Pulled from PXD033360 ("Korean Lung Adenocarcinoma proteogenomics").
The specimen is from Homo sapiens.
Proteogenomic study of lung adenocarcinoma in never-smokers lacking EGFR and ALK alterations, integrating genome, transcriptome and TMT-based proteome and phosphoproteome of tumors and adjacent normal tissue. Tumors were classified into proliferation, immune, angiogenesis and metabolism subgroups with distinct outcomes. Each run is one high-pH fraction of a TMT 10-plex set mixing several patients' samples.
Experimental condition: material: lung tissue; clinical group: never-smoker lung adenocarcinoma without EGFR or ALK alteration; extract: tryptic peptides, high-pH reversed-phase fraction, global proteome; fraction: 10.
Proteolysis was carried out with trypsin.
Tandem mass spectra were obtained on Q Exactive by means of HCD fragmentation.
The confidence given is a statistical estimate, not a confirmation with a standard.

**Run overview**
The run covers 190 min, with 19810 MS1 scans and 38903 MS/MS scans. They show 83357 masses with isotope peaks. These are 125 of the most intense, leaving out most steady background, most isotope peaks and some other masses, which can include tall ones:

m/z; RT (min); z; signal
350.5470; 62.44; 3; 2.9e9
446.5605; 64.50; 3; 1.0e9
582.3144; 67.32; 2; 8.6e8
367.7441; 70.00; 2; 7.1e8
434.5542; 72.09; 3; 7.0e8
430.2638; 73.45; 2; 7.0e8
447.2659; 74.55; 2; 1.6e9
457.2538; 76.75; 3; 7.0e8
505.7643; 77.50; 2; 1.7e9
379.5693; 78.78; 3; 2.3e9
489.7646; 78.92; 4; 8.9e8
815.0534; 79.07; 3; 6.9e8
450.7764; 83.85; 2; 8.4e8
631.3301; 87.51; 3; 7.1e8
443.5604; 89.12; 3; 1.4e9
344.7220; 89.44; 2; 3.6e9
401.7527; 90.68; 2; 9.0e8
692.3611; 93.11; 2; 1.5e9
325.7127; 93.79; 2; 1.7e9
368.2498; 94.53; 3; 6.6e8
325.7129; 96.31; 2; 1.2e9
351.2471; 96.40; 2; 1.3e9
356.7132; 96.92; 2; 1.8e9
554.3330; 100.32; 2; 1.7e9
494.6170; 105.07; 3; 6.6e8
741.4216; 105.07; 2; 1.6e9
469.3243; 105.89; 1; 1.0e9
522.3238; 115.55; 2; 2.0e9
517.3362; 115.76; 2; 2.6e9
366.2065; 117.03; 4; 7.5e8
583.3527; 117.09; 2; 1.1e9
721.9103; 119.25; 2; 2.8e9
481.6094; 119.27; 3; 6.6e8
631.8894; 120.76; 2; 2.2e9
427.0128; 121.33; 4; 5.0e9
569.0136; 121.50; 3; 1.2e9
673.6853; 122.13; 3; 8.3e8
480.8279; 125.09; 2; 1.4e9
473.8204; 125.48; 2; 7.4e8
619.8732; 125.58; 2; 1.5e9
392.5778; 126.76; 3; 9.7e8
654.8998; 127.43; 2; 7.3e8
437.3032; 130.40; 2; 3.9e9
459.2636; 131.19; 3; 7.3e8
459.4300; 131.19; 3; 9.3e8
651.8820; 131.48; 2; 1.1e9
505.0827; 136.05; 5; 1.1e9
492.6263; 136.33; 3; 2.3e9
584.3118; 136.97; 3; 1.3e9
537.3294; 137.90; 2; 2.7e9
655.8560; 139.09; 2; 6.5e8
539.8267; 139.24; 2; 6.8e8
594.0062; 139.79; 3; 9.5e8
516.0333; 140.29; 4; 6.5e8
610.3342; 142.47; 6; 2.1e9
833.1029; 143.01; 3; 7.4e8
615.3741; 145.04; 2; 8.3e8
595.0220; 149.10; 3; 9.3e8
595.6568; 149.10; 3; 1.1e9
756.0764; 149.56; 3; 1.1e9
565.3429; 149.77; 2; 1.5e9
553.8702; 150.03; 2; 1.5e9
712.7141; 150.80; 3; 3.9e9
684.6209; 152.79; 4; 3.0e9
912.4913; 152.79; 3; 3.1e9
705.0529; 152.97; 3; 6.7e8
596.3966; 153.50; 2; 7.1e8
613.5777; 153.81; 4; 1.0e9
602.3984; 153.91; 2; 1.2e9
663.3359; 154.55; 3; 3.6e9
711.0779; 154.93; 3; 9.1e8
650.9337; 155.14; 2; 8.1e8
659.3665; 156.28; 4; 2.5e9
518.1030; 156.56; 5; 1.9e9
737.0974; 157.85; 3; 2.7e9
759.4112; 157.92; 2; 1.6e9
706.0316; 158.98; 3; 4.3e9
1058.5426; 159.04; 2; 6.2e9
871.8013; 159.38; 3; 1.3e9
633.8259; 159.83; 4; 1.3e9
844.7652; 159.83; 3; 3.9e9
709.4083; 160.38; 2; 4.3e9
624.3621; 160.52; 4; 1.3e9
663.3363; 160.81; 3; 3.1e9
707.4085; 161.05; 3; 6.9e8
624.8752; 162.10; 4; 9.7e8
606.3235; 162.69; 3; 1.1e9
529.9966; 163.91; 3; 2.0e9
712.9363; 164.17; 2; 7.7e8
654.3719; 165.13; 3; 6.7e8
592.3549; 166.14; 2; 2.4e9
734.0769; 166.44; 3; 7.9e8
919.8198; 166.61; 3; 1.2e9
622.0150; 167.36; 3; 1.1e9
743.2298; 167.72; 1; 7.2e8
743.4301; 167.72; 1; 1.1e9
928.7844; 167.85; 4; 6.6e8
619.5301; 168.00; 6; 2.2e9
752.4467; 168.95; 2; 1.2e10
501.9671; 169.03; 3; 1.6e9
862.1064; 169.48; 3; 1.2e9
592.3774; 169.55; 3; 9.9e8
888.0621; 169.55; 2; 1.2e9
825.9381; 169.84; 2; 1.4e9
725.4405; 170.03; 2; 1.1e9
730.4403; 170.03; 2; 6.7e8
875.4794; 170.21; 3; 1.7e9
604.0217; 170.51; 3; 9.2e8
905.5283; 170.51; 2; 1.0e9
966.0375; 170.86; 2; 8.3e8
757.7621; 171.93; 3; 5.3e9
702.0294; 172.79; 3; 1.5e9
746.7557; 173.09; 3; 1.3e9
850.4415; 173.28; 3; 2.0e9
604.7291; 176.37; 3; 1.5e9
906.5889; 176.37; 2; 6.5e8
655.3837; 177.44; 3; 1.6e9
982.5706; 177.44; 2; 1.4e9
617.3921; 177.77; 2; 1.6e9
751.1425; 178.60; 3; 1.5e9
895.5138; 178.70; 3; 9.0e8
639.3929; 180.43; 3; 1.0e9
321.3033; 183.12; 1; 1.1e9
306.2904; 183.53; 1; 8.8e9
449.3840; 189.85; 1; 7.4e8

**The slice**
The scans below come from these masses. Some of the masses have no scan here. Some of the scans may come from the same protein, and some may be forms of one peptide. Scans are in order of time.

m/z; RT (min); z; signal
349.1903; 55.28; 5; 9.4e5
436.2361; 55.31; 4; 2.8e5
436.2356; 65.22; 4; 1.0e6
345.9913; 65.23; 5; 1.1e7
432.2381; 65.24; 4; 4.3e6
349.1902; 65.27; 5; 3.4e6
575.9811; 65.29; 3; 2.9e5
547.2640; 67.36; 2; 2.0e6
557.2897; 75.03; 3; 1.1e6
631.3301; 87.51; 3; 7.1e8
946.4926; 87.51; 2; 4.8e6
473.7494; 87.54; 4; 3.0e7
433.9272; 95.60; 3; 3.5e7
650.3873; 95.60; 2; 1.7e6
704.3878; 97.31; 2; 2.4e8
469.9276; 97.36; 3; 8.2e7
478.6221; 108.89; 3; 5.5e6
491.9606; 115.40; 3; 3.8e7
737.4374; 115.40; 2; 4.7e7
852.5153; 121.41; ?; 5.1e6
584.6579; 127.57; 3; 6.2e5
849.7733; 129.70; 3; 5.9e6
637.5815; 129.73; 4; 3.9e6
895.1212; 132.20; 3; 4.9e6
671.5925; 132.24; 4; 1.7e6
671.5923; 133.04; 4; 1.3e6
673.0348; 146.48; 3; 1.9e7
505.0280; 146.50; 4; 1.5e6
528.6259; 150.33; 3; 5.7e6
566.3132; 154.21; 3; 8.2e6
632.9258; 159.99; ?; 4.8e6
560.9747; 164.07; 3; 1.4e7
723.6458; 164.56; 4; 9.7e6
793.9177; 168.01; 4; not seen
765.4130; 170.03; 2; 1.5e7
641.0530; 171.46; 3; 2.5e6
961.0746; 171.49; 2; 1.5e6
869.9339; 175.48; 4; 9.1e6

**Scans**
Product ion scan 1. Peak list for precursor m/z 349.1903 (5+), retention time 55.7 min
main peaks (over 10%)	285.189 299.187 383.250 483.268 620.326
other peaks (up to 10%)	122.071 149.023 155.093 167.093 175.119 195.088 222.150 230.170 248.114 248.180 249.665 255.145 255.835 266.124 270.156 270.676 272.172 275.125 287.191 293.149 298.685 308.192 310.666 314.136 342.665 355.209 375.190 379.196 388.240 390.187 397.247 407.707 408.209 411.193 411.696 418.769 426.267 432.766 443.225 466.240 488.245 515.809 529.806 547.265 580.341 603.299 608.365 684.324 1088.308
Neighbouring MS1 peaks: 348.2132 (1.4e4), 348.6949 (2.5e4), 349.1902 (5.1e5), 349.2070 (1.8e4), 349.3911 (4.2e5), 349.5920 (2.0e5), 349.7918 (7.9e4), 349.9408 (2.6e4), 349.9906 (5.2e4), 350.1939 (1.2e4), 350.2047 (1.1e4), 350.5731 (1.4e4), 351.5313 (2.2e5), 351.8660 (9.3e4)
Match: [+229.1629]-GRPGPVAGHHQM[+15.9949]PR
Reliability: 99%
Marked peaks:
y1 175.119
y2 272.172
y4 547.265
y5 684.324
y5^2+ 342.665
y6^2+ 411.193
b1 287.191
b2^2+ 222.150
b3^2+ 270.676
b4^2+ 299.187
b6^2+ 397.247
b7^2+ 432.766
b9^2+ 529.806
y2-NH3 255.145
y3-CH4SO 355.209
y4-CH4SO 483.268
y5-CH4SO 620.326
y5-CH4SO^2+ 310.666
y6-CH4SO^2+ 379.196
b2-NH3 426.267
b4-NH3 580.341
b6-H2O^2+ 388.240
int(GH-CO) 167.093
int(GH) 195.088
int(HQ) 266.124
int(HH) 275.125
intact tag 230.170
y6^2+ iso1 411.696

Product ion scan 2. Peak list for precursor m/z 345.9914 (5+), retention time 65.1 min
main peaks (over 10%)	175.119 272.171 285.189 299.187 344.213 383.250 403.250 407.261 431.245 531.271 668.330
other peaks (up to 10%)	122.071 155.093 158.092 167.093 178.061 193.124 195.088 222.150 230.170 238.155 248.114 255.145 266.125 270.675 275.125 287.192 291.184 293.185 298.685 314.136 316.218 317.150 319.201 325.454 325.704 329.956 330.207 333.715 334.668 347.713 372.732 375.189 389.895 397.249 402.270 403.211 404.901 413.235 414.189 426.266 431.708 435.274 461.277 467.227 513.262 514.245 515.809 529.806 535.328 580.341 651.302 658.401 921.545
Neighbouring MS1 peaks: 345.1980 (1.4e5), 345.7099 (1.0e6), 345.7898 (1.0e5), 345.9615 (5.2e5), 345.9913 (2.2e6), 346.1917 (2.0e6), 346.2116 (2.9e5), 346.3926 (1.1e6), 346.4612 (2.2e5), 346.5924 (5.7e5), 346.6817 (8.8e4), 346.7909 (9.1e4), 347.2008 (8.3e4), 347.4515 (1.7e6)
Compared with scan 1, this peptide measures about 15.99 Da lighter. Recurring here: scan 1's b1, b2^2+, b3^2+, b4^2+, b6^2+, b9^2+, y1 and y2. Moved by the same mass, divided by the ion's charge: that scan's y4 to 531.271, y5 to 668.330, y5^2+ to 334.668.
Match: [+229.1629]-GRPGPVAGHHQMPR
Reliability: 99%
Marked peaks:
y1 175.119
y2 272.171
y3 403.211
y4 531.271
y5 668.330
y5^2+ 334.668
y7^2+ 431.708
y8^2+ 467.227
b1 287.192
b2^2+ 222.150
b3^2+ 270.675
b4^2+ 299.187
b5^2+ 347.713
b6^2+ 397.249
b8 921.545
b8^2+ 461.277
b9^2+ 529.806
y1-NH3 158.092
y2-NH3 255.145
y4-H2O 513.262
y4-NH3 514.245
y5-NH3 651.302
b2-NH3 426.266
b4-NH3 580.341
int(GH-CO) 167.093
int(GH) 195.088
int(HQ) 266.125
int(HH) 275.125
intact tag 230.170

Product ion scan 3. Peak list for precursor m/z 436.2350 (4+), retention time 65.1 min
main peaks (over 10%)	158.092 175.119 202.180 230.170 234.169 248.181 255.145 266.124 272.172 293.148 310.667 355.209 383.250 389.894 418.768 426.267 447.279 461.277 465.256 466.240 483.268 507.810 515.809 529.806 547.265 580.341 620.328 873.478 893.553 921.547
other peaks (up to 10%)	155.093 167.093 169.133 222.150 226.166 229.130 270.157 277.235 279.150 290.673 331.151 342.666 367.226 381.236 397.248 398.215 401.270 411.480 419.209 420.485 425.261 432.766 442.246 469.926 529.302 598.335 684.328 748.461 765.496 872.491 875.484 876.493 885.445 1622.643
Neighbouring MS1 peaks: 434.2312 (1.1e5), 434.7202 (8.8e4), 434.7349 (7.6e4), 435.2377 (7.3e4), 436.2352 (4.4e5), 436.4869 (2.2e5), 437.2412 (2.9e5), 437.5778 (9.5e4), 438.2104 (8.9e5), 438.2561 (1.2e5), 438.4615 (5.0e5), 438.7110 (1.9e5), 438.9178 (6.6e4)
The same neutral mass as scan 1, at another charge, but 9 min later. Shared peaks include scan 1's b6^2+, b7^2+, b9^2+, y1, y2, y4, y5 and y5^2+.
Match: [+229.1629]-GRPGPVAGHHQM[+15.9949]PR
Reliability: 99%
Marked peaks:
y1 175.119
y2 272.172
y3 419.209
y4 547.265
y5 684.328
y5^2+ 342.666
b2^2+ 222.150
b6^2+ 397.248
b7^2+ 432.766
b8 921.547
b8^2+ 461.277
b9^2+ 529.806
b10^2+ 598.335
y1-NH3 158.092
y2-NH3 255.145
y3-CH4SO 355.209
y4-CH4SO 483.268
y5-CH4SO 620.328
y5-CH4SO^2+ 310.667
y8-CH4SO 885.445
b2-NH3 426.267
b4-NH3 580.341
b4-NH3^2+ 290.673
a8 893.553
int(AGH) 266.124
intact tag 230.170

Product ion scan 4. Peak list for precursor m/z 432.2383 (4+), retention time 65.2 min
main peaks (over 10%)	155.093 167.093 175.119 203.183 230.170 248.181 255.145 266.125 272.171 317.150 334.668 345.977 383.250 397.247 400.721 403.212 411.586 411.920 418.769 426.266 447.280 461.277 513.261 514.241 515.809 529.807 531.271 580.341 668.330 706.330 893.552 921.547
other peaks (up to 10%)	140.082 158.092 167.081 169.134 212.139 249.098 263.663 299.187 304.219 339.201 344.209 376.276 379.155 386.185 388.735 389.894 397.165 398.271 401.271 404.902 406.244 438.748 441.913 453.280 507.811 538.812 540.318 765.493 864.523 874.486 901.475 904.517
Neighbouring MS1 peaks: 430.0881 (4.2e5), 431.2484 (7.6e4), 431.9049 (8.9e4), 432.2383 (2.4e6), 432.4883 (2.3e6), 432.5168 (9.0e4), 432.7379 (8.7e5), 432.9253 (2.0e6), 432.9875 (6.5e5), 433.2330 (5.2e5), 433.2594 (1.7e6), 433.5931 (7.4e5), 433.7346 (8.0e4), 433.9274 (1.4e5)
The same neutral mass as scan 2, in a different charge state and at about the same time. Shared peaks include that scan's b8^2+, b9^2+, y1, y2, y3, y4, y5 and y5^2+.
Match: [+229.1629]-GRPGPVAGHHQMPR
Reliability: 99%
Marked peaks:
y1 175.119
y2 272.171
y3 403.212
y4 531.271
y5 668.330
y5^2+ 334.668
b4^2+ 299.187
b6^2+ 397.247
b7 864.523
b8 921.547
b8^2+ 461.277
b9^2+ 529.807
b11^3+ 441.913
y1-NH3 158.092
y2-NH3 255.145
y3-NH3 386.185
y4-H2O 513.261
y4-NH3 514.241
b2-NH3 426.266
b4-NH3 580.341
b5-NH3^2+ 339.201
b6-NH3^2+ 388.735
b8-NH3 904.517
a8 893.552
int(HQ) 266.125
int(HQM) 397.165
intact tag 230.170

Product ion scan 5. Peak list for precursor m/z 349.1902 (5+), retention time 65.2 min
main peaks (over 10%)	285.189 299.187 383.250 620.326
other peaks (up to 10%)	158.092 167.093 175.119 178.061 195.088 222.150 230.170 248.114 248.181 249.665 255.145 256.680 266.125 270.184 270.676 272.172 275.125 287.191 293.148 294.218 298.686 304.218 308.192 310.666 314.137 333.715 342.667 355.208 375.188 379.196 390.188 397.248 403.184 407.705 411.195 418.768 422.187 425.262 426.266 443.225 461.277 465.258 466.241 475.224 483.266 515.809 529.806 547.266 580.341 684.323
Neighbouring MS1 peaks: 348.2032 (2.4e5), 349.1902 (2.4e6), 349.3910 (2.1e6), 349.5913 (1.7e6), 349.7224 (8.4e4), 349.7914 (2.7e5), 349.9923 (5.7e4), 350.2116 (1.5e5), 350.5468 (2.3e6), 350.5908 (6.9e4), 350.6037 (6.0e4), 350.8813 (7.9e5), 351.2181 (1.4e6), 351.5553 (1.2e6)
The same precursor as scan 1, but 9 min later. The peaks in common include scan 1's b6^2+, b9^2+, y1, y2, y4, y5, y5^2+ and y6^2+.
Match: [+229.1629]-GRPGPVAGHHQM[+15.9949]PR
Reliability: 99%
Marked peaks:
y1 175.119
y2 272.172
y4 547.266
y5 684.323
y5^2+ 342.667
y6^2+ 411.195
y8^2+ 475.224
b1 287.191
b2^2+ 222.150
b3^2+ 270.676
b4^2+ 299.187
b6^2+ 397.248
b8^2+ 461.277
b9^2+ 529.806
y1-NH3 158.092
y2-NH3 255.145
y3-CH4SO 355.208
y4-CH4SO 483.266
y5-CH4SO 620.326
y5-CH4SO^2+ 310.666
y6-CH4SO^2+ 379.196
y8-CH4SO^2+ 443.225
b2-NH3 426.266
b4-NH3 580.341
int(GH-CO) 167.093
int(GH) 195.088
int(HQ) 266.125
int(HH) 275.125
int(HHQ) 403.184
intact tag 230.170

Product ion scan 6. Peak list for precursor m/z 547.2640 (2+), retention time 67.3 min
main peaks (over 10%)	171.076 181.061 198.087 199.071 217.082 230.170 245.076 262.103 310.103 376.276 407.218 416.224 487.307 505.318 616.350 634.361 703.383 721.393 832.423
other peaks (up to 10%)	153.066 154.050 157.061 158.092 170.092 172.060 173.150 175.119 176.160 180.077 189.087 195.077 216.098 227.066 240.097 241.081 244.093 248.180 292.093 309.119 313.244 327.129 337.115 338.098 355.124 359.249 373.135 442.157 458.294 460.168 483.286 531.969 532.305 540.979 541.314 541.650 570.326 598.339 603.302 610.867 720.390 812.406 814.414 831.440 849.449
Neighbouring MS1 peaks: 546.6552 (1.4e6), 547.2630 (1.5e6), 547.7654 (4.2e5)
Match: DEQSEEK[+229.1629]
Reliability: 99%
Marked peaks:
y1 376.276
y2 505.318
y3 634.361
y4 721.393
y5 849.449
b2 245.076
b3 373.135
b4 460.168
y1-NH3 359.249
y2-H2O 487.307
y3-H2O 616.350
y4-H2O 703.383
y5-H2O 831.440
y5-NH3 832.423
y5-H2O^2+ 416.224
b2-H2O 227.066
b3-H2O 355.124
b4-H2O 442.157
a2 217.082
int(QS-H2O) 198.087
int(QS) 216.098
intact tag 230.170

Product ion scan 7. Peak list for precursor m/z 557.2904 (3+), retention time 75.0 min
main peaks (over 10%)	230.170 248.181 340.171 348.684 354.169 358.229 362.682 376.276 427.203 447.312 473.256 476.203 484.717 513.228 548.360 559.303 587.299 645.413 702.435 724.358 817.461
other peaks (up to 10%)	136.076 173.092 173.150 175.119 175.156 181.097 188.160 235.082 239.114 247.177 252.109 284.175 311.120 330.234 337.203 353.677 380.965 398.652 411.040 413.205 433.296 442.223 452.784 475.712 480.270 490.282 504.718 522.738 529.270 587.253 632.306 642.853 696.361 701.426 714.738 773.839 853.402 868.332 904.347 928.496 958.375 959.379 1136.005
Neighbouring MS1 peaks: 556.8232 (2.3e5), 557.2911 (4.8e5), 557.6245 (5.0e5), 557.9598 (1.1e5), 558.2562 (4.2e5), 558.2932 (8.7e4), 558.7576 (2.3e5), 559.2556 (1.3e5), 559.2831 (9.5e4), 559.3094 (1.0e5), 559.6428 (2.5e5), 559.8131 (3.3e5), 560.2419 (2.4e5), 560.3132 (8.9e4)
Match: [+229.1629]-QDNHEDGPTAK[+229.1629]
Reliability: 99%
Marked peaks:
y1 376.276
y2 447.312
y3 548.360
y4 645.413
y5 702.435
y6 817.461
b1 358.229
b2 473.256
b3 587.299
b4 724.358
b4^2+ 362.682
b5 853.402
b5^2+ 427.203
b6^2+ 484.717
b7^2+ 513.228
y7-H2O 928.496
b4-H2O^2+ 353.677
b4-NH3^2+ 354.169
b6-H2O^2+ 475.712
b6-NH3^2+ 476.203
b7-NH3^2+ 504.718
a1 330.234
a3 559.303
a4 696.361
int(TA) 173.092
int(NH) 252.109
intact tag 230.170

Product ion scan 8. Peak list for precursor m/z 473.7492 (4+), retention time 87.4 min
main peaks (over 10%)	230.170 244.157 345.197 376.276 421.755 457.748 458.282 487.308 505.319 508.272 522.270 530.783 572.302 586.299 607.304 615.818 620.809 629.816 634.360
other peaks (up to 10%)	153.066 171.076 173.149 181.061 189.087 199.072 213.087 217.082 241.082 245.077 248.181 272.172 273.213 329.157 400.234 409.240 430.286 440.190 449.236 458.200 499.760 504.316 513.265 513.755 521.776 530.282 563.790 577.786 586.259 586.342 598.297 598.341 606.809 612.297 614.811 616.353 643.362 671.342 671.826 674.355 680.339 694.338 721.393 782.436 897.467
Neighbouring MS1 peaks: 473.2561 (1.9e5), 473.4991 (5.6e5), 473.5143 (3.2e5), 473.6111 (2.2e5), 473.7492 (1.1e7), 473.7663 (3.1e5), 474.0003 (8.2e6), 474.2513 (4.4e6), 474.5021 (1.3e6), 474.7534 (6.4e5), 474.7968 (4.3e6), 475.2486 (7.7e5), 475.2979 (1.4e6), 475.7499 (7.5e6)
Compared with scan 6, the neutral mass is about 798.45 Da heavier. Recurring here: that scan's y1, y2, y3 and y4.
Match: [+229.1629]-DLQGRDEQSEEK[+229.1629]
Reliability: 99%
Marked peaks:
y1 376.276
y2 505.319
y3 634.360
y4 721.393
b1 345.197
b2 458.282
b3 586.342
b4 643.362
b5^2+ 400.234
b6^2+ 457.748
b7^2+ 522.270
b8^2+ 586.299
b9^2+ 629.816
b10^2+ 694.338
y2-H2O 487.308
y2-H2O^2+ 244.157
y3-H2O 616.353
b5-NH3 782.436
b6-NH3 897.467
b6-NH3^2+ 449.236
b7-H2O^2+ 513.265
b7-NH3^2+ 513.755
b8-NH3^2+ 577.786
b9-H2O^2+ 620.809
a2 430.286
int(SE-CO) 189.087
int(SE-H2O) 199.072
int(SE) 217.082
int(DE) 245.077
int(GRD) 329.157
int(GRDE) 458.200
intact tag 230.170

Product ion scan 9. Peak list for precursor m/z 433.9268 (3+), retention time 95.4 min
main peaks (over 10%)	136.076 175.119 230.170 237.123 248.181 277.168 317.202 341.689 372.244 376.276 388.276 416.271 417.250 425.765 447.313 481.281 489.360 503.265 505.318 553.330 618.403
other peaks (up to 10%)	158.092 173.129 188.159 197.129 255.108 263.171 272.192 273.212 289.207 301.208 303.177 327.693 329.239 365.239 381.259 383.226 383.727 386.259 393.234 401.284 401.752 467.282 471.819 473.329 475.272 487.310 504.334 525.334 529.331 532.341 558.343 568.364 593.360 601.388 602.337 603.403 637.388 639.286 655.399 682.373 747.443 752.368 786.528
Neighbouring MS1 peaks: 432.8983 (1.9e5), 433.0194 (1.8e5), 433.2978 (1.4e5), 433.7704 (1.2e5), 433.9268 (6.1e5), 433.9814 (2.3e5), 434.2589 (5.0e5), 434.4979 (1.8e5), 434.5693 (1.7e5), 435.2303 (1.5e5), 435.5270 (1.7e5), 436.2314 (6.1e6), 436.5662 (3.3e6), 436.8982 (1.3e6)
Match: [+229.1629]-SVHELEK[+229.1629]
Reliability: 99%
Marked peaks:
y1 376.276
y2 505.318
y3 618.403
y4 747.443
b1 317.202
b2 416.271
b3 553.330
b3^2+ 277.168
b4 682.373
b4^2+ 341.689
y2-H2O 487.310
a1 289.207
a2 388.276
a3 525.334
intact tag 230.170

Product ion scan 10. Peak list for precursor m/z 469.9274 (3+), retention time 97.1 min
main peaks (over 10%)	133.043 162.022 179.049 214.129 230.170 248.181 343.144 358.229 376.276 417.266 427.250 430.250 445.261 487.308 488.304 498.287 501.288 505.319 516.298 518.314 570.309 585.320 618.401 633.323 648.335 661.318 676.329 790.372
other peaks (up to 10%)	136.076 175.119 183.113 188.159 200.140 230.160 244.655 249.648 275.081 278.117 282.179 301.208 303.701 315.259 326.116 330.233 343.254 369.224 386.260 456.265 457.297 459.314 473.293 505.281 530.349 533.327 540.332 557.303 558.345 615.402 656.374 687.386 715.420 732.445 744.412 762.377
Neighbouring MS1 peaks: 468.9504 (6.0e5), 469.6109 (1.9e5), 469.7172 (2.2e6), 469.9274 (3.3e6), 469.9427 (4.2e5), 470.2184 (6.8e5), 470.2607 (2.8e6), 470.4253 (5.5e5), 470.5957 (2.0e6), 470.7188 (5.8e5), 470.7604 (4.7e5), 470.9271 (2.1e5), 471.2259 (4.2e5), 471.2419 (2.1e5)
Match: [+229.1629]-QSAC[+57.0215]NLEK[+229.1629]
Reliability: 99%
Marked peaks:
y1 376.276
y2 505.319
y3 618.401
y4 732.445
b1 358.229
b2 445.261
b3 516.298
b4 676.329
b5 790.372
y2-H2O 487.308
y4-NH3 715.420
b2-H2O 427.250
b3-H2O 498.287
a1 330.233
a2 417.266
a3 488.304
a4 648.335
a5 762.377
int(C[+57.0215]N) 275.081
imm(C(cam)) 133.043
intact tag 230.170

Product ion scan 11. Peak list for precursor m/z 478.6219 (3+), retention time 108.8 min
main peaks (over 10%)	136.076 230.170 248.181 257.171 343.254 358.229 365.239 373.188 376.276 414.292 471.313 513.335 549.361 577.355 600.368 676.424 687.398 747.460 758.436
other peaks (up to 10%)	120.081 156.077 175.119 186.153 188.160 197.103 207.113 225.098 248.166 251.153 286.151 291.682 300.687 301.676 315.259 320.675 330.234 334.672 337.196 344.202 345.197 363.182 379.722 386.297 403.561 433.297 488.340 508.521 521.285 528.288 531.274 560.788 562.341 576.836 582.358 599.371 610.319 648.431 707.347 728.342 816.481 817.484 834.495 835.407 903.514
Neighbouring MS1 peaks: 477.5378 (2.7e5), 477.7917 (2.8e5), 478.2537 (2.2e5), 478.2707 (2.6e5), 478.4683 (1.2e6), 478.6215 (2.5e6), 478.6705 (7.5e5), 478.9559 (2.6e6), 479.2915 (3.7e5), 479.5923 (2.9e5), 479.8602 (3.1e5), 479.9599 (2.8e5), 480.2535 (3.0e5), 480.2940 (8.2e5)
Match: [+229.1629]-LAYVASSHK[+229.1629]
Reliability: 99%
Marked peaks:
y1 376.276
y2 513.335
y2^2+ 257.171
y3 600.368
y3^2+ 300.687
y4 687.398
y4^2+ 344.202
y5 758.436
y5^2+ 379.722
b1 343.254
b2 414.292
b3 577.355
b4 676.424
b5 747.460
b6 834.495
y3-H2O 582.358
y3-H2O^2+ 291.682
b6-H2O 816.481
b7-H2O 903.514
a1 315.259
a2 386.297
a3 549.361
a4 648.431
int(SH-CO) 197.103
int(SH) 225.098
imm(Y) 136.076
intact tag 230.170
b6-H2O iso1 817.484

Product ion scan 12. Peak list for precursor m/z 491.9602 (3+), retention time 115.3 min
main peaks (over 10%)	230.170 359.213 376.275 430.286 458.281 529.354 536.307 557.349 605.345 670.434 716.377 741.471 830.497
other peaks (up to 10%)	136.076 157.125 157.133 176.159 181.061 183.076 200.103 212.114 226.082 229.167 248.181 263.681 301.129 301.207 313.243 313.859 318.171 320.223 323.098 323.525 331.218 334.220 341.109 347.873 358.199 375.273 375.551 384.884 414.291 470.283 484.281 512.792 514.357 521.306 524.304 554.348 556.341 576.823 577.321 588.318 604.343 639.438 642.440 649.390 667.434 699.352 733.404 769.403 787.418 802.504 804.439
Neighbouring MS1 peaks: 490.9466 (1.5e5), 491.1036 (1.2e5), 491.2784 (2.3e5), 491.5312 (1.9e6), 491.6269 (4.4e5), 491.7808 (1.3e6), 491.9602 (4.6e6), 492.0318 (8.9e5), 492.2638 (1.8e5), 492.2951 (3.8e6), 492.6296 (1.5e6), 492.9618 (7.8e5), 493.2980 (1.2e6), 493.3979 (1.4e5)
Match: [+229.1629]-EVVIAQNDK[+229.1629]
Reliability: 99%
Marked peaks:
y1 376.275
y3 605.345
y4 733.404
y5 804.439
b1 359.213
b2 458.281
b3 557.349
b4 670.434
b5 741.471
y3-NH3 588.318
y4-NH3 716.377
y4-H2O^2+ 358.199
y5-NH3 787.418
a1 331.218
a2 430.286
a3 529.354
a4 642.440
int(AQ) 200.103
intact tag 230.170

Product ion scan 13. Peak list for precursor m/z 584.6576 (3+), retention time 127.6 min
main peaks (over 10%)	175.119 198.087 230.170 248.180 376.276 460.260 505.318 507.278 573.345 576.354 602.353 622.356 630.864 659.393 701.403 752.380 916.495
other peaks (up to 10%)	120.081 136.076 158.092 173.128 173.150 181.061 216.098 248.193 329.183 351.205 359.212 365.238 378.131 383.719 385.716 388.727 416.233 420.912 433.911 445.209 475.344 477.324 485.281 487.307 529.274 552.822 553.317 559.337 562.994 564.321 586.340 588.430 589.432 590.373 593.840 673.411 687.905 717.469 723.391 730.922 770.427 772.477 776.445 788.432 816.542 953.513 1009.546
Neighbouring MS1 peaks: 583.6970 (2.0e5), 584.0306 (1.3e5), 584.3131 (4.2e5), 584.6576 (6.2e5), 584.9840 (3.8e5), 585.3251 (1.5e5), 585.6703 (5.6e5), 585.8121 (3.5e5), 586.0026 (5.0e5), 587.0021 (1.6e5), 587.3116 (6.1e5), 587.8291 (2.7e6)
Match: [+229.1629]-ETLQSQLM[+15.9949]AEK[+229.1629]
Reliability: 99%
Marked peaks:
y1 376.276
y2 505.318
y3 576.354
y4 723.391
b1 359.212
b2 460.260
b3 573.345
b4 701.403
b5 788.432
b6 916.495
y2-H2O 487.307
y4-CH4SO 659.393
y5-CH4SO 772.477
b5-H2O 770.427
a4 673.411
int(LQS) 329.183
intact tag 230.170

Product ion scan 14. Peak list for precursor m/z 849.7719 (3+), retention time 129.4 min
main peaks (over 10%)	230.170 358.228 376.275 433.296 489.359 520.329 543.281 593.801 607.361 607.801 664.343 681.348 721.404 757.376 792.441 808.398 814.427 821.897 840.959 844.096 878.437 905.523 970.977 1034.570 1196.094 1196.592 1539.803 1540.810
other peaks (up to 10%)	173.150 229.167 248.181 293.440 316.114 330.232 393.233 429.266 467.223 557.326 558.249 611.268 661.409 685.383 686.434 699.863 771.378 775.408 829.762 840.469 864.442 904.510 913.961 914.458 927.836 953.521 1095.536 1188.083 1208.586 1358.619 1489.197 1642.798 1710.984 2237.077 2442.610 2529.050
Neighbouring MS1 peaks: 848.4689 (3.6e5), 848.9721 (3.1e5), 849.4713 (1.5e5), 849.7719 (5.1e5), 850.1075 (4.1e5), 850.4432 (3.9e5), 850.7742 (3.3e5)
Match: [+229.1629]-QAQQERDELADEIANSSGK[+229.1629]
Reliability: 99%
Marked peaks:
y1 376.275
y2 433.296
y3 520.329
y4 607.361
y5 721.404
y6 792.441
y7 905.523
y8 1034.570
y18^2+ 1095.536
b1 358.228
b2 429.266
b3 557.326
b4 685.383
b5 814.427
b7^2+ 543.281
b8^2+ 607.801
b9^2+ 664.343
b10^2+ 699.863
b11^2+ 757.376
b12 1642.798
b12^2+ 821.897
b13^2+ 878.437
b14^2+ 913.961
b15^2+ 970.977
y6-NH3 775.408
b8-H2O 1196.592
a1 330.232
parent-NH3^3+ 844.096
int(ADE) 316.114
intact tag 230.170
b14^2+ iso1 914.458

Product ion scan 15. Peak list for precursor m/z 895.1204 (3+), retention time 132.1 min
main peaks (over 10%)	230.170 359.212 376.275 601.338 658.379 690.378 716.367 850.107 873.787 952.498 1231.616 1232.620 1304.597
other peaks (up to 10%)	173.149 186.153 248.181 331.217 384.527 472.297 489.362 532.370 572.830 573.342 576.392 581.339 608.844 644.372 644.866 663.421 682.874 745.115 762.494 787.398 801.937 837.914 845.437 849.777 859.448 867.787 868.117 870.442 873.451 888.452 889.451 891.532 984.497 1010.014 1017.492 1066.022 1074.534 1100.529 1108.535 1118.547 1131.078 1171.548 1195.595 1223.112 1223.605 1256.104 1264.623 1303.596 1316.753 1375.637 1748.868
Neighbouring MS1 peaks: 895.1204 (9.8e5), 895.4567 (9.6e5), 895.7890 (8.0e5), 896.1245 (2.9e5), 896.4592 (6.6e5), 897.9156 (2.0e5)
Match: [+229.1629]-ELEDATETADAM[+15.9949]NREVSSLK[+229.1629]
Reliability: 99%
Marked peaks:
y1 376.275
y2 489.362
y3 576.392
y4 663.421
y5 762.494
y6 891.532
y8^2+ 581.339
y10^2+ 690.378
y16^2+ 984.497
b1 359.212
b2 472.297
b3 601.338
b4 716.367
b5 787.398
b6 888.452
b7 1017.492
b8 1118.547
b10 1304.597
b11 1375.637
y8-NH3^2+ 572.830
y10-CH4SO^2+ 658.379
y16-CH4SO^2+ 952.498
b6-H2O 870.442
b8-H2O 1100.529
a1 331.217
a3 573.342
parent-CH4SO^3+ 873.787
parent-NH3^3+ 889.451
intact tag 230.170

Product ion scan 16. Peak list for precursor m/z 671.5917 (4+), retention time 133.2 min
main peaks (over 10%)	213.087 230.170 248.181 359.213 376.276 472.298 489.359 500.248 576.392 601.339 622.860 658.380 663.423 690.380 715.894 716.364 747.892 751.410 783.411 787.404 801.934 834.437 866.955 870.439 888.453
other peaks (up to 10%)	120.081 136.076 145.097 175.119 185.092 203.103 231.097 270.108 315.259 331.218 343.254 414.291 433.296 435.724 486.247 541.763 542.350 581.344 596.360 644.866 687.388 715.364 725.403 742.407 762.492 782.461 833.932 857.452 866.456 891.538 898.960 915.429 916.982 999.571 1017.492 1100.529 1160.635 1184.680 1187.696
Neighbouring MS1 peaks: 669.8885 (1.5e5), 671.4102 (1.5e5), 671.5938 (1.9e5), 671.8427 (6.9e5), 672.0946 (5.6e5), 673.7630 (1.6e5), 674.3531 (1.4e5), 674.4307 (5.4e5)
The same neutral mass as scan 15, in a different charge state. The peaks in common include scan 15's y1, y2, y3, y4, y5, y6, y8^2+ and y10^2+.
Match: [+229.1629]-ELEDATETADAM[+15.9949]NREVSSLK[+229.1629]
Reliability: 99%
Marked peaks:
y1 376.276
y2 489.359
y3 576.392
y4 663.423
y5 762.492
y6 891.538
y8^2+ 581.344
y10^2+ 690.380
y11^2+ 747.892
y12^2+ 783.411
y13^2+ 833.932
b1 359.213
b2 472.298
b3 601.339
b4 716.364
b5 787.404
b6 888.453
b7 1017.492
y10-CH4SO^2+ 658.380
y11-CH4SO^2+ 715.894
y12-CH4SO^2+ 751.410
y13-CH4SO^2+ 801.934
b6-H2O 870.439
b8-H2O 1100.529
a1 331.218
int(TE-CO) 203.103
int(TE-H2O) 213.087
int(TE) 231.097
intact tag 230.170
y13^2+ iso1 834.437

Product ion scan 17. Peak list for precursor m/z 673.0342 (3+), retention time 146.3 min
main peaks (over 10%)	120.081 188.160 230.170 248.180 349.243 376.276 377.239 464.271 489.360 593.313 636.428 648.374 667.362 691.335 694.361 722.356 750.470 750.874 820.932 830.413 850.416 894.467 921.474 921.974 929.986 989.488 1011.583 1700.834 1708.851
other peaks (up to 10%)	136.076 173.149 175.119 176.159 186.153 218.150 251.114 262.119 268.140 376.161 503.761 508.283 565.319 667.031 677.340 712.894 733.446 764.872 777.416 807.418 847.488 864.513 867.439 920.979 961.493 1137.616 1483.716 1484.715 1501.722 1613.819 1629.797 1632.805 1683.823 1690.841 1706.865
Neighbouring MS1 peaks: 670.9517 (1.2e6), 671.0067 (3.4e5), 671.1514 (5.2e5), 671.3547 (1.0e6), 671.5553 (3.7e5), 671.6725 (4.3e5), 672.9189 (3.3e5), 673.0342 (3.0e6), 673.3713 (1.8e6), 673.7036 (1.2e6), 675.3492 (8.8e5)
Match: [+229.1629]-FSEEQRFNNFLK[+229.1629]
Reliability: 99%
Marked peaks:
y1 376.276
y2 489.360
y3 636.428
y4 750.470
y5 864.513
y6 1011.583
y8^2+ 648.374
y9^2+ 712.894
y10^2+ 777.416
y11^2+ 820.932
b1 377.239
b2 464.271
b3 593.313
b4 722.356
b5 850.416
b6^2+ 503.761
b9^2+ 691.335
b10^2+ 764.872
y4-NH3 733.446
y5-NH3 847.488
b6-NH3 989.488
a1 349.243
a3 565.319
a4 694.361
parent-H2O^3+ 667.031
parent-NH3^3+ 667.362
int(FN) 262.119
int(FNN) 376.161
imm(F) 120.081
intact tag 230.170

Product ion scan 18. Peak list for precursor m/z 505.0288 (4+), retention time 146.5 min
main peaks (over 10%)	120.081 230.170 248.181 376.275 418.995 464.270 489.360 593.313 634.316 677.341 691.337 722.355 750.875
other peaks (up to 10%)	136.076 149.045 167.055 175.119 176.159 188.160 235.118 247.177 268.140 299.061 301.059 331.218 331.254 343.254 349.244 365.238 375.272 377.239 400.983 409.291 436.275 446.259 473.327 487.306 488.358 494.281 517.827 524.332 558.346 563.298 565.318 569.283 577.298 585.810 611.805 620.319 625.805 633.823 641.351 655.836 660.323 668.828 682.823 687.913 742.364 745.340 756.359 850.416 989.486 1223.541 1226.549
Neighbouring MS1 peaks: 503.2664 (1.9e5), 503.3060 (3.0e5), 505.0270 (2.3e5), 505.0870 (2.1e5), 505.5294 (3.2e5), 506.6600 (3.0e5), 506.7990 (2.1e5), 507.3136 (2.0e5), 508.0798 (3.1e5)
Same neutral mass as scan 17, at another charge and at about the same time. Recurring here: scan 17's b1, b2, b3, b4, b5, b9^2+, y1 and y2.
Match: [+229.1629]-FSEEQRFNNFLK[+229.1629]
Reliability: 99%
Marked peaks:
y1 376.275
y2 489.360
b1 377.239
b2 464.270
b3 593.313
b4 722.355
b5 850.416
b7^2+ 577.298
b8^2+ 634.316
b9^2+ 691.337
b2-H2O 446.259
b6-NH3 989.486
b8-NH3^2+ 625.805
b9-NH3^2+ 682.823
b10-NH3^2+ 756.359
a1 349.244
a2 436.275
a3 565.318
imm(F) 120.081
intact tag 230.170

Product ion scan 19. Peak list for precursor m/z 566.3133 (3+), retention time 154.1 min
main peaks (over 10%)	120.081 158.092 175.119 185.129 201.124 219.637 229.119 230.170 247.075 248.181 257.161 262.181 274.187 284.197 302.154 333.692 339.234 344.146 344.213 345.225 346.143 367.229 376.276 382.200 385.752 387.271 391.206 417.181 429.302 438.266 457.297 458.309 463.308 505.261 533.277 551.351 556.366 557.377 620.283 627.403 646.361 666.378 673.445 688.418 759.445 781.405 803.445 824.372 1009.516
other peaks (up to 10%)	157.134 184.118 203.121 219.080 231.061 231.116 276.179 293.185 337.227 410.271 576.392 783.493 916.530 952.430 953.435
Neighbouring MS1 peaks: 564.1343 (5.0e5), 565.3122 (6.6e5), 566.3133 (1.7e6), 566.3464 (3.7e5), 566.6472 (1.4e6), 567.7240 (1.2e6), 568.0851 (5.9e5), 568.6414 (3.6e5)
Match: [+229.1629]-HALDDLDMVAIVR
Reliability: 99%
Marked peaks:
y1 175.119
y2 274.187
y3 387.271
y4 458.309
y5 557.377
y6 688.418
y7 803.445
y8 916.530
b1 367.229
b1^2+ 184.118
b2 438.266
b2^2+ 219.637
b3 551.351
b3^2+ 276.179
b4 666.378
b4^2+ 333.692
b5 781.405
b5^2+ 391.206
b7 1009.516
b7^2+ 505.261
y1-NH3 158.092
y2-NH3 257.161
b5-H2O^2+ 382.200
a1 339.234
a2 410.271
int(AL-CO) 157.134
int(AL) 185.129
int(LD-CO) 201.124
int(MV-CO) 203.121
int(DM-CO) 219.080
int(LD) 229.119
int(DD) 231.061
int(MV) 231.116
int(DM) 247.075
int(VAI) 284.197
int(MVA) 302.154
int(LDD) 344.146
int(DMV) 346.143
int(DMVA) 417.181
intact tag 230.170

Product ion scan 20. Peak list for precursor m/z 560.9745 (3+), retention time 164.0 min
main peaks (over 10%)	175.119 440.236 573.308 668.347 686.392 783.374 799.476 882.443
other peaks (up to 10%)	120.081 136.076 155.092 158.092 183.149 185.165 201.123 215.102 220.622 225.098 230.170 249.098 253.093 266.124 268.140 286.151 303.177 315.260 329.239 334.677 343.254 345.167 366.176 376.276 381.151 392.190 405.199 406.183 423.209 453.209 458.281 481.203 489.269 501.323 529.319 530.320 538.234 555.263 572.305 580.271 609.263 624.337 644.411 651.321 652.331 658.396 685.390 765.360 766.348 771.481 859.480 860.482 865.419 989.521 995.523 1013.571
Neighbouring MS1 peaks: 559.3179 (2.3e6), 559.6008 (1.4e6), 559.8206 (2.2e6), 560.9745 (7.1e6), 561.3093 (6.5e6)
Match: [+229.1629]-LDDLLVDLDHQR
Reliability: 99%
Marked peaks:
y1 175.119
y2 303.177
y3 440.236
y3^2+ 220.622
y4 555.263
y5 668.347
y5^2+ 334.677
y6 783.374
y6^2+ 392.190
y7 882.443
y8 995.523
b1 343.254
b2 458.281
b3 573.308
b4 686.392
b5 799.476
b7 1013.571
y1-NH3 158.092
y2-NH3 286.151
y3-NH3 423.209
y4-NH3 538.234
y5-NH3 651.321
y6-H2O 765.360
y6-NH3 766.348
y7-NH3 865.419
a1 315.260
a4 658.396
a5 771.481
int(VD) 215.102
int(DH-CO) 225.098
int(DH) 253.093
int(HQ) 266.124
int(LDH) 366.176
int(DHQ) 381.151
int(DLDH) 481.203
intact tag 230.170

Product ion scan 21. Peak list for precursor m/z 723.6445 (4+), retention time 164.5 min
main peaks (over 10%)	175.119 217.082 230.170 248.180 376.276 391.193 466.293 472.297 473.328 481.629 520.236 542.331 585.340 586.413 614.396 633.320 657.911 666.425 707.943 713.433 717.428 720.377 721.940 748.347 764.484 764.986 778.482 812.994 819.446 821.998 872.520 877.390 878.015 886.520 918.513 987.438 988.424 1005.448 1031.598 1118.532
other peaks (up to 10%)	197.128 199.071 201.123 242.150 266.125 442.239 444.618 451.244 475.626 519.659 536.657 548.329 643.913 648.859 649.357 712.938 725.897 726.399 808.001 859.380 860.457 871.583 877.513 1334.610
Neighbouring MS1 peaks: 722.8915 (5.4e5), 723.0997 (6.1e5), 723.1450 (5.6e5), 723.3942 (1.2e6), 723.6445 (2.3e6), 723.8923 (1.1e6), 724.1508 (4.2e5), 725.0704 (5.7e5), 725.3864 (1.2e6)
Match: [+229.1629]-K[+229.1629]IRELESQISELQEDLESER picked at isotope +2
Reliability: 99%
Marked peaks:
y1 175.119
y3 391.193
y4 520.236
y5 633.320
y6 748.347
y7 877.390
y8 1005.448
y9 1118.532
y11 1334.610
b6^2+ 614.396
b7^2+ 657.911
b8^2+ 721.940
b8^3+ 481.629
b9^2+ 778.482
b10^2+ 821.998
b10^3+ 548.329
b11^2+ 886.520
y7-H2O 859.380
y8-H2O 987.438
y8-NH3 988.424
b8-H2O^2+ 712.938
b8-NH3^2+ 713.433
b10-H2O^2+ 812.994
b11-H2O^2+ 877.513
int(ES-H2O) 199.071
int(IS) 201.123
int(ES) 217.082
int(QI) 242.150
intact tag 230.170
b11-H2O^2+ iso1 878.015

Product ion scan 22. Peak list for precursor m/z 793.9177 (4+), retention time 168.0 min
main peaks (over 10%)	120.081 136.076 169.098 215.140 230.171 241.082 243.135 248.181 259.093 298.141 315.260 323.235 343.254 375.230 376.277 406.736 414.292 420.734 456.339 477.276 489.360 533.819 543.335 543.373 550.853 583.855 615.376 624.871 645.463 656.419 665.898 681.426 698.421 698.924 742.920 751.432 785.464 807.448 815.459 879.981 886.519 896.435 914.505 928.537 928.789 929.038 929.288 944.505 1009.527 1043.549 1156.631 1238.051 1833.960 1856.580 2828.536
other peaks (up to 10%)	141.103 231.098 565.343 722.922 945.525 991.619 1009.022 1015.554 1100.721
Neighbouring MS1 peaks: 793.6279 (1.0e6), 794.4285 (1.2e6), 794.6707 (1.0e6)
Match: [+229.1629]-IAQ[+0.9840]LEEELEEEQGNTELINDRLK[+229.1629]
Reliability: 99%
Marked peaks:
y1 376.277
y2 489.360
y3 645.463
y3^2+ 323.235
y7^2+ 550.853
y8^2+ 615.376
y9^2+ 665.898
y10^2+ 722.922
y11^2+ 751.432
y12^2+ 815.459
y13^2+ 879.981
y14^2+ 944.505
y15^2+ 1009.022
b1 343.254
b2 414.292
b3 543.335
b4 656.419
b5 785.464
b6 914.505
b7 1043.549
b8 1156.631
y11-NH3^2+ 742.920
a1 315.260
a7 1015.554
int(Q[+0.9840]L-CO) 215.140
int(TE) 231.098
int(EE-H2O) 241.082
int(Q[+0.9840]L) 243.135
int(EE) 259.093
intact tag 230.171
y15^2+ iso1 1009.527

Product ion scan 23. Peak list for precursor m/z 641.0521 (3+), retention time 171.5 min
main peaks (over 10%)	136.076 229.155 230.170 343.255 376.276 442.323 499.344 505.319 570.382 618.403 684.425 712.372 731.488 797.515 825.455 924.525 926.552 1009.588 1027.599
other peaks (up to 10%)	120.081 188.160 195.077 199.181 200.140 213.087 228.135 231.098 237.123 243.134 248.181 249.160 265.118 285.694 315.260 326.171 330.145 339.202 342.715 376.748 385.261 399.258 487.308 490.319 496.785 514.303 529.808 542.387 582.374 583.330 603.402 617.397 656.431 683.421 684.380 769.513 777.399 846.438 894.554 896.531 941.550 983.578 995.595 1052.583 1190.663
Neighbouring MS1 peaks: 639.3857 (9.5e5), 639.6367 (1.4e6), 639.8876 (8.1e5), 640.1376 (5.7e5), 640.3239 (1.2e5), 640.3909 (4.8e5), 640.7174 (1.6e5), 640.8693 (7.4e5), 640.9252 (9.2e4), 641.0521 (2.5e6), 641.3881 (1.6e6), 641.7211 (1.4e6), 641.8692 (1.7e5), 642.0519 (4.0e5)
Match: [+229.1629]-IVGANIETYLLEK[+229.1629]
Reliability: 99%
Marked peaks:
y1 376.276
y2 505.319
y3 618.403
y4 731.488
y5 894.554
y6 995.595
b1 343.255
b2 442.323
b3 499.344
b4 570.382
b5 684.425
b6 797.515
b7 926.552
b8 1027.599
b9 1190.663
y2-H2O 487.308
b8-H2O 1009.588
a1 315.260
a4 542.387
a5 656.431
a6 769.513
int(NI-CO) 200.140
int(ET-H2O) 213.087
int(NI) 228.135
int(ET) 231.098
int(TY-CO) 237.123
int(IE) 243.134
int(TY) 265.118
imm(Y) 136.076
intact tag 230.170

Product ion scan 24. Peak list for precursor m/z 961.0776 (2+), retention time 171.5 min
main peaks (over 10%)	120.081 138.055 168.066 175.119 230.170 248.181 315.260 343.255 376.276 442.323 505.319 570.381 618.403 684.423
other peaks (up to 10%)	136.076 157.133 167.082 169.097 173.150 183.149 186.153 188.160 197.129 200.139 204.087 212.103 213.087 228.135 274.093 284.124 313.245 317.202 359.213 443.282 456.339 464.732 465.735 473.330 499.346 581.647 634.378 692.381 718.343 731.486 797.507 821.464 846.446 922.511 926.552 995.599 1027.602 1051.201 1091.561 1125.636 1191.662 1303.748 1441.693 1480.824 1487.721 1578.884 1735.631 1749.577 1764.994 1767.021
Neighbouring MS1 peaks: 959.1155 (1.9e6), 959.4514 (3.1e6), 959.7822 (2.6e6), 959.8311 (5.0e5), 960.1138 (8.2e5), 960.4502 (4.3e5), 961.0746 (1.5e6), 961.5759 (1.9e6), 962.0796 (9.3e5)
Same neutral mass as scan 23, in a different charge state and at about the same time. The peaks in common include that scan's b6, b7, b8, y1, y2, y3, y4 and y6.
Match: [+229.1629]-IVGANIETYLLEK[+229.1629]
Reliability: 99%
Marked peaks:
y1 376.276
y2 505.319
y3 618.403
y4 731.486
y6 995.599
y12 1578.884
b1 343.255
b2 442.323
b3 499.346
b4 570.381
b5 684.423
b6 797.507
b7 926.552
b8 1027.602
b10 1303.748
a1 315.260
int(NI-CO) 200.139
int(NI) 228.135
imm(Y) 136.076
intact tag 230.170

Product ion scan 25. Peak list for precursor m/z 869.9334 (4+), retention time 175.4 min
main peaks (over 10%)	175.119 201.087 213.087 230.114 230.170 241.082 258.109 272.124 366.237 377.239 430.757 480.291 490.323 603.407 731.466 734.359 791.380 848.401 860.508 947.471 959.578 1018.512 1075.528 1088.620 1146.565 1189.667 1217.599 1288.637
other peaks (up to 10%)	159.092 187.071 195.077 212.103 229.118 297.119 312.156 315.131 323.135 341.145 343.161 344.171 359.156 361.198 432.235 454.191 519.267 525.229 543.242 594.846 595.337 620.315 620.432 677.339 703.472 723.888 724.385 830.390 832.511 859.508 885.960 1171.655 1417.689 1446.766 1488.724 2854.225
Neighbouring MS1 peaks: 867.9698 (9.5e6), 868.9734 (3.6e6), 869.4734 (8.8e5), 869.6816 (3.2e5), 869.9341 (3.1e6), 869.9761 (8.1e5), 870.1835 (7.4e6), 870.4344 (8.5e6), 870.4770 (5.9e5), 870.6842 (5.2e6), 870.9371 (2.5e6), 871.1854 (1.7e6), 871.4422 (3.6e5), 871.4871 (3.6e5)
Match: [+229.1629]-FLLQEVETQEGLGDAEAEAAAGAVGGGGTSAWR
Reliability: 99%
Marked peaks:
y1 175.119
y2 361.198
y3 432.235
y4 519.267
y5 620.315
y6 677.339
y7 734.359
y8 791.380
y9 848.401
y10 947.471
y11 1018.512
y12 1075.528
y13 1146.565
y14 1217.599
y15 1288.637
y16 1417.689
y17 1488.724
b1 377.239
b2 490.323
b3 603.407
b4 731.466
b5 860.508
b6 959.578
b7 1088.620
b8 1189.667
b10 1446.766
y2-NH3 344.171
y9-H2O 830.390
b8-H2O 1171.655
a4 703.472
a5 832.511
int(EG) 187.071
int(AE) 201.087
int(TQ-H2O) 212.103
int(EV) 229.118
int(TQ) 230.114
int(QE) 258.109
int(AEA) 272.124
int(QEG-H2O) 297.119
int(QEG) 315.131
int(ETQ-H2O) 341.145
int(GLGD) 343.161
int(ETQ) 359.156
imm(W) 159.092
intact tag 230.170

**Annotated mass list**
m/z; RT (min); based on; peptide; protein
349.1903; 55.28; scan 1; [+229.1629]-GRPGPVAGHHQM[+15.9949]PR; SEC31A
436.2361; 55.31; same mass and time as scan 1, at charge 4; [+229.1629]-GRPGPVAGHHQM[+15.9949]PR; SEC31A
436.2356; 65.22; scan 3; [+229.1629]-GRPGPVAGHHQM[+15.9949]PR; SEC31A
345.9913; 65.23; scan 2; [+229.1629]-GRPGPVAGHHQMPR; SEC31A
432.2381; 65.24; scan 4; [+229.1629]-GRPGPVAGHHQMPR; SEC31A
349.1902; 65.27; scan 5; [+229.1629]-GRPGPVAGHHQM[+15.9949]PR; SEC31A
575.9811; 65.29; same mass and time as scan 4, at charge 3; [+229.1629]-GRPGPVAGHHQMPR; SEC31A
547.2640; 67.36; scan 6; DEQSEEK[+229.1629]; MYH9
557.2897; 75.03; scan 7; [+229.1629]-QDNHEDGPTAK[+229.1629]; XRCC5
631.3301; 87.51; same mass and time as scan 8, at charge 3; [+229.1629]-DLQGRDEQSEEK[+229.1629]; MYH9
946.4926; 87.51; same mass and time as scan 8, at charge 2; [+229.1629]-DLQGRDEQSEEK[+229.1629]; MYH9
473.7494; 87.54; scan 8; [+229.1629]-DLQGRDEQSEEK[+229.1629]; MYH9
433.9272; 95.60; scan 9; [+229.1629]-SVHELEK[+229.1629]; MYH9
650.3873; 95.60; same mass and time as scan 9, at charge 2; [+229.1629]-SVHELEK[+229.1629]; MYH9
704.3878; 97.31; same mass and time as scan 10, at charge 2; [+229.1629]-QSAC[+57.0215]NLEK[+229.1629]; MYH9
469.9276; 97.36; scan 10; [+229.1629]-QSAC[+57.0215]NLEK[+229.1629]; MYH9
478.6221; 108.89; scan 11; [+229.1629]-LAYVASSHK[+229.1629]; MYH9
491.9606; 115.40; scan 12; [+229.1629]-EVVIAQNDK[+229.1629]; SEC31A
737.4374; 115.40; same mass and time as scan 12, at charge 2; [+229.1629]-EVVIAQNDK[+229.1629]; SEC31A
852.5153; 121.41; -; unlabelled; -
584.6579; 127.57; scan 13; [+229.1629]-ETLQSQLM[+15.9949]AEK[+229.1629]; MYH9
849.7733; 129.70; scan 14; [+229.1629]-QAQQERDELADEIANSSGK[+229.1629]; MYH9
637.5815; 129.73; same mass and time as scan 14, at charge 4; [+229.1629]-QAQQERDELADEIANSSGK[+229.1629]; MYH9
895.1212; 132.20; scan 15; [+229.1629]-ELEDATETADAM[+15.9949]NREVSSLK[+229.1629]; MYH9
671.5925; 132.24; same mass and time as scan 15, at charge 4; [+229.1629]-ELEDATETADAM[+15.9949]NREVSSLK[+229.1629]; MYH9
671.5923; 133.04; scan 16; [+229.1629]-ELEDATETADAM[+15.9949]NREVSSLK[+229.1629]; MYH9
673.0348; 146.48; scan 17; [+229.1629]-FSEEQRFNNFLK[+229.1629]; XRCC5
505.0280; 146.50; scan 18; [+229.1629]-FSEEQRFNNFLK[+229.1629]; XRCC5
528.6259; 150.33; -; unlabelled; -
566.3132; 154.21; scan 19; [+229.1629]-HALDDLDMVAIVR; XRCC5
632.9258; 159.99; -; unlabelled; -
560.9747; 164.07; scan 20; [+229.1629]-LDDLLVDLDHQR; MYH9
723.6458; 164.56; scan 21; [+229.1629]-K[+229.1629]IRELESQISELQEDLESER picked at isotope +2; MYH9
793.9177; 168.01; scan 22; [+229.1629]-IAQ[+0.9840]LEEELEEEQGNTELINDRLK[+229.1629]; MYH9
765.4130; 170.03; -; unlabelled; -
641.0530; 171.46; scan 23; [+229.1629]-IVGANIETYLLEK[+229.1629]; MYH9 (or a close relative)
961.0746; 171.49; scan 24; [+229.1629]-IVGANIETYLLEK[+229.1629]; MYH9 (or a close relative)
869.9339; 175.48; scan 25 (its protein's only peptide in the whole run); [+229.1629]-FLLQEVETQEGLGDAEAEAAAGAVGGGGTSAWR; ZC3HAV1L (rests on one peptide)

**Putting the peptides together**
- Scans 1, 2, 3, 4, 5 and 12: 2 peptides of Protein transport protein Sec31A (SEC31A, O94979). These scans cover residues 112-120 and 812-825 of its 1220 residues.
- Scans 6, 8, 9, 10, 11, 13, 14, 15, 16, 20, 21, 22, 23 and 24: 12 peptides of Myosin-9 (MYH9, P35579). These scans cover residues 191-199, 249-261, 872-882, 1105-1124, 1422-1441, 1519-1525, 1572-1583, 1698-1716, 1731-1753 and 1899-1918 of its 1960 residues. 1 of the peptides could also come from a close relative.
- Scans 7, 17, 18 and 19: 3 peptides of X-ray repair cross-complementing protein 5 (XRCC5, P13010). These scans cover residues 382-394, 555-565 and 649-660 of its 732 residues.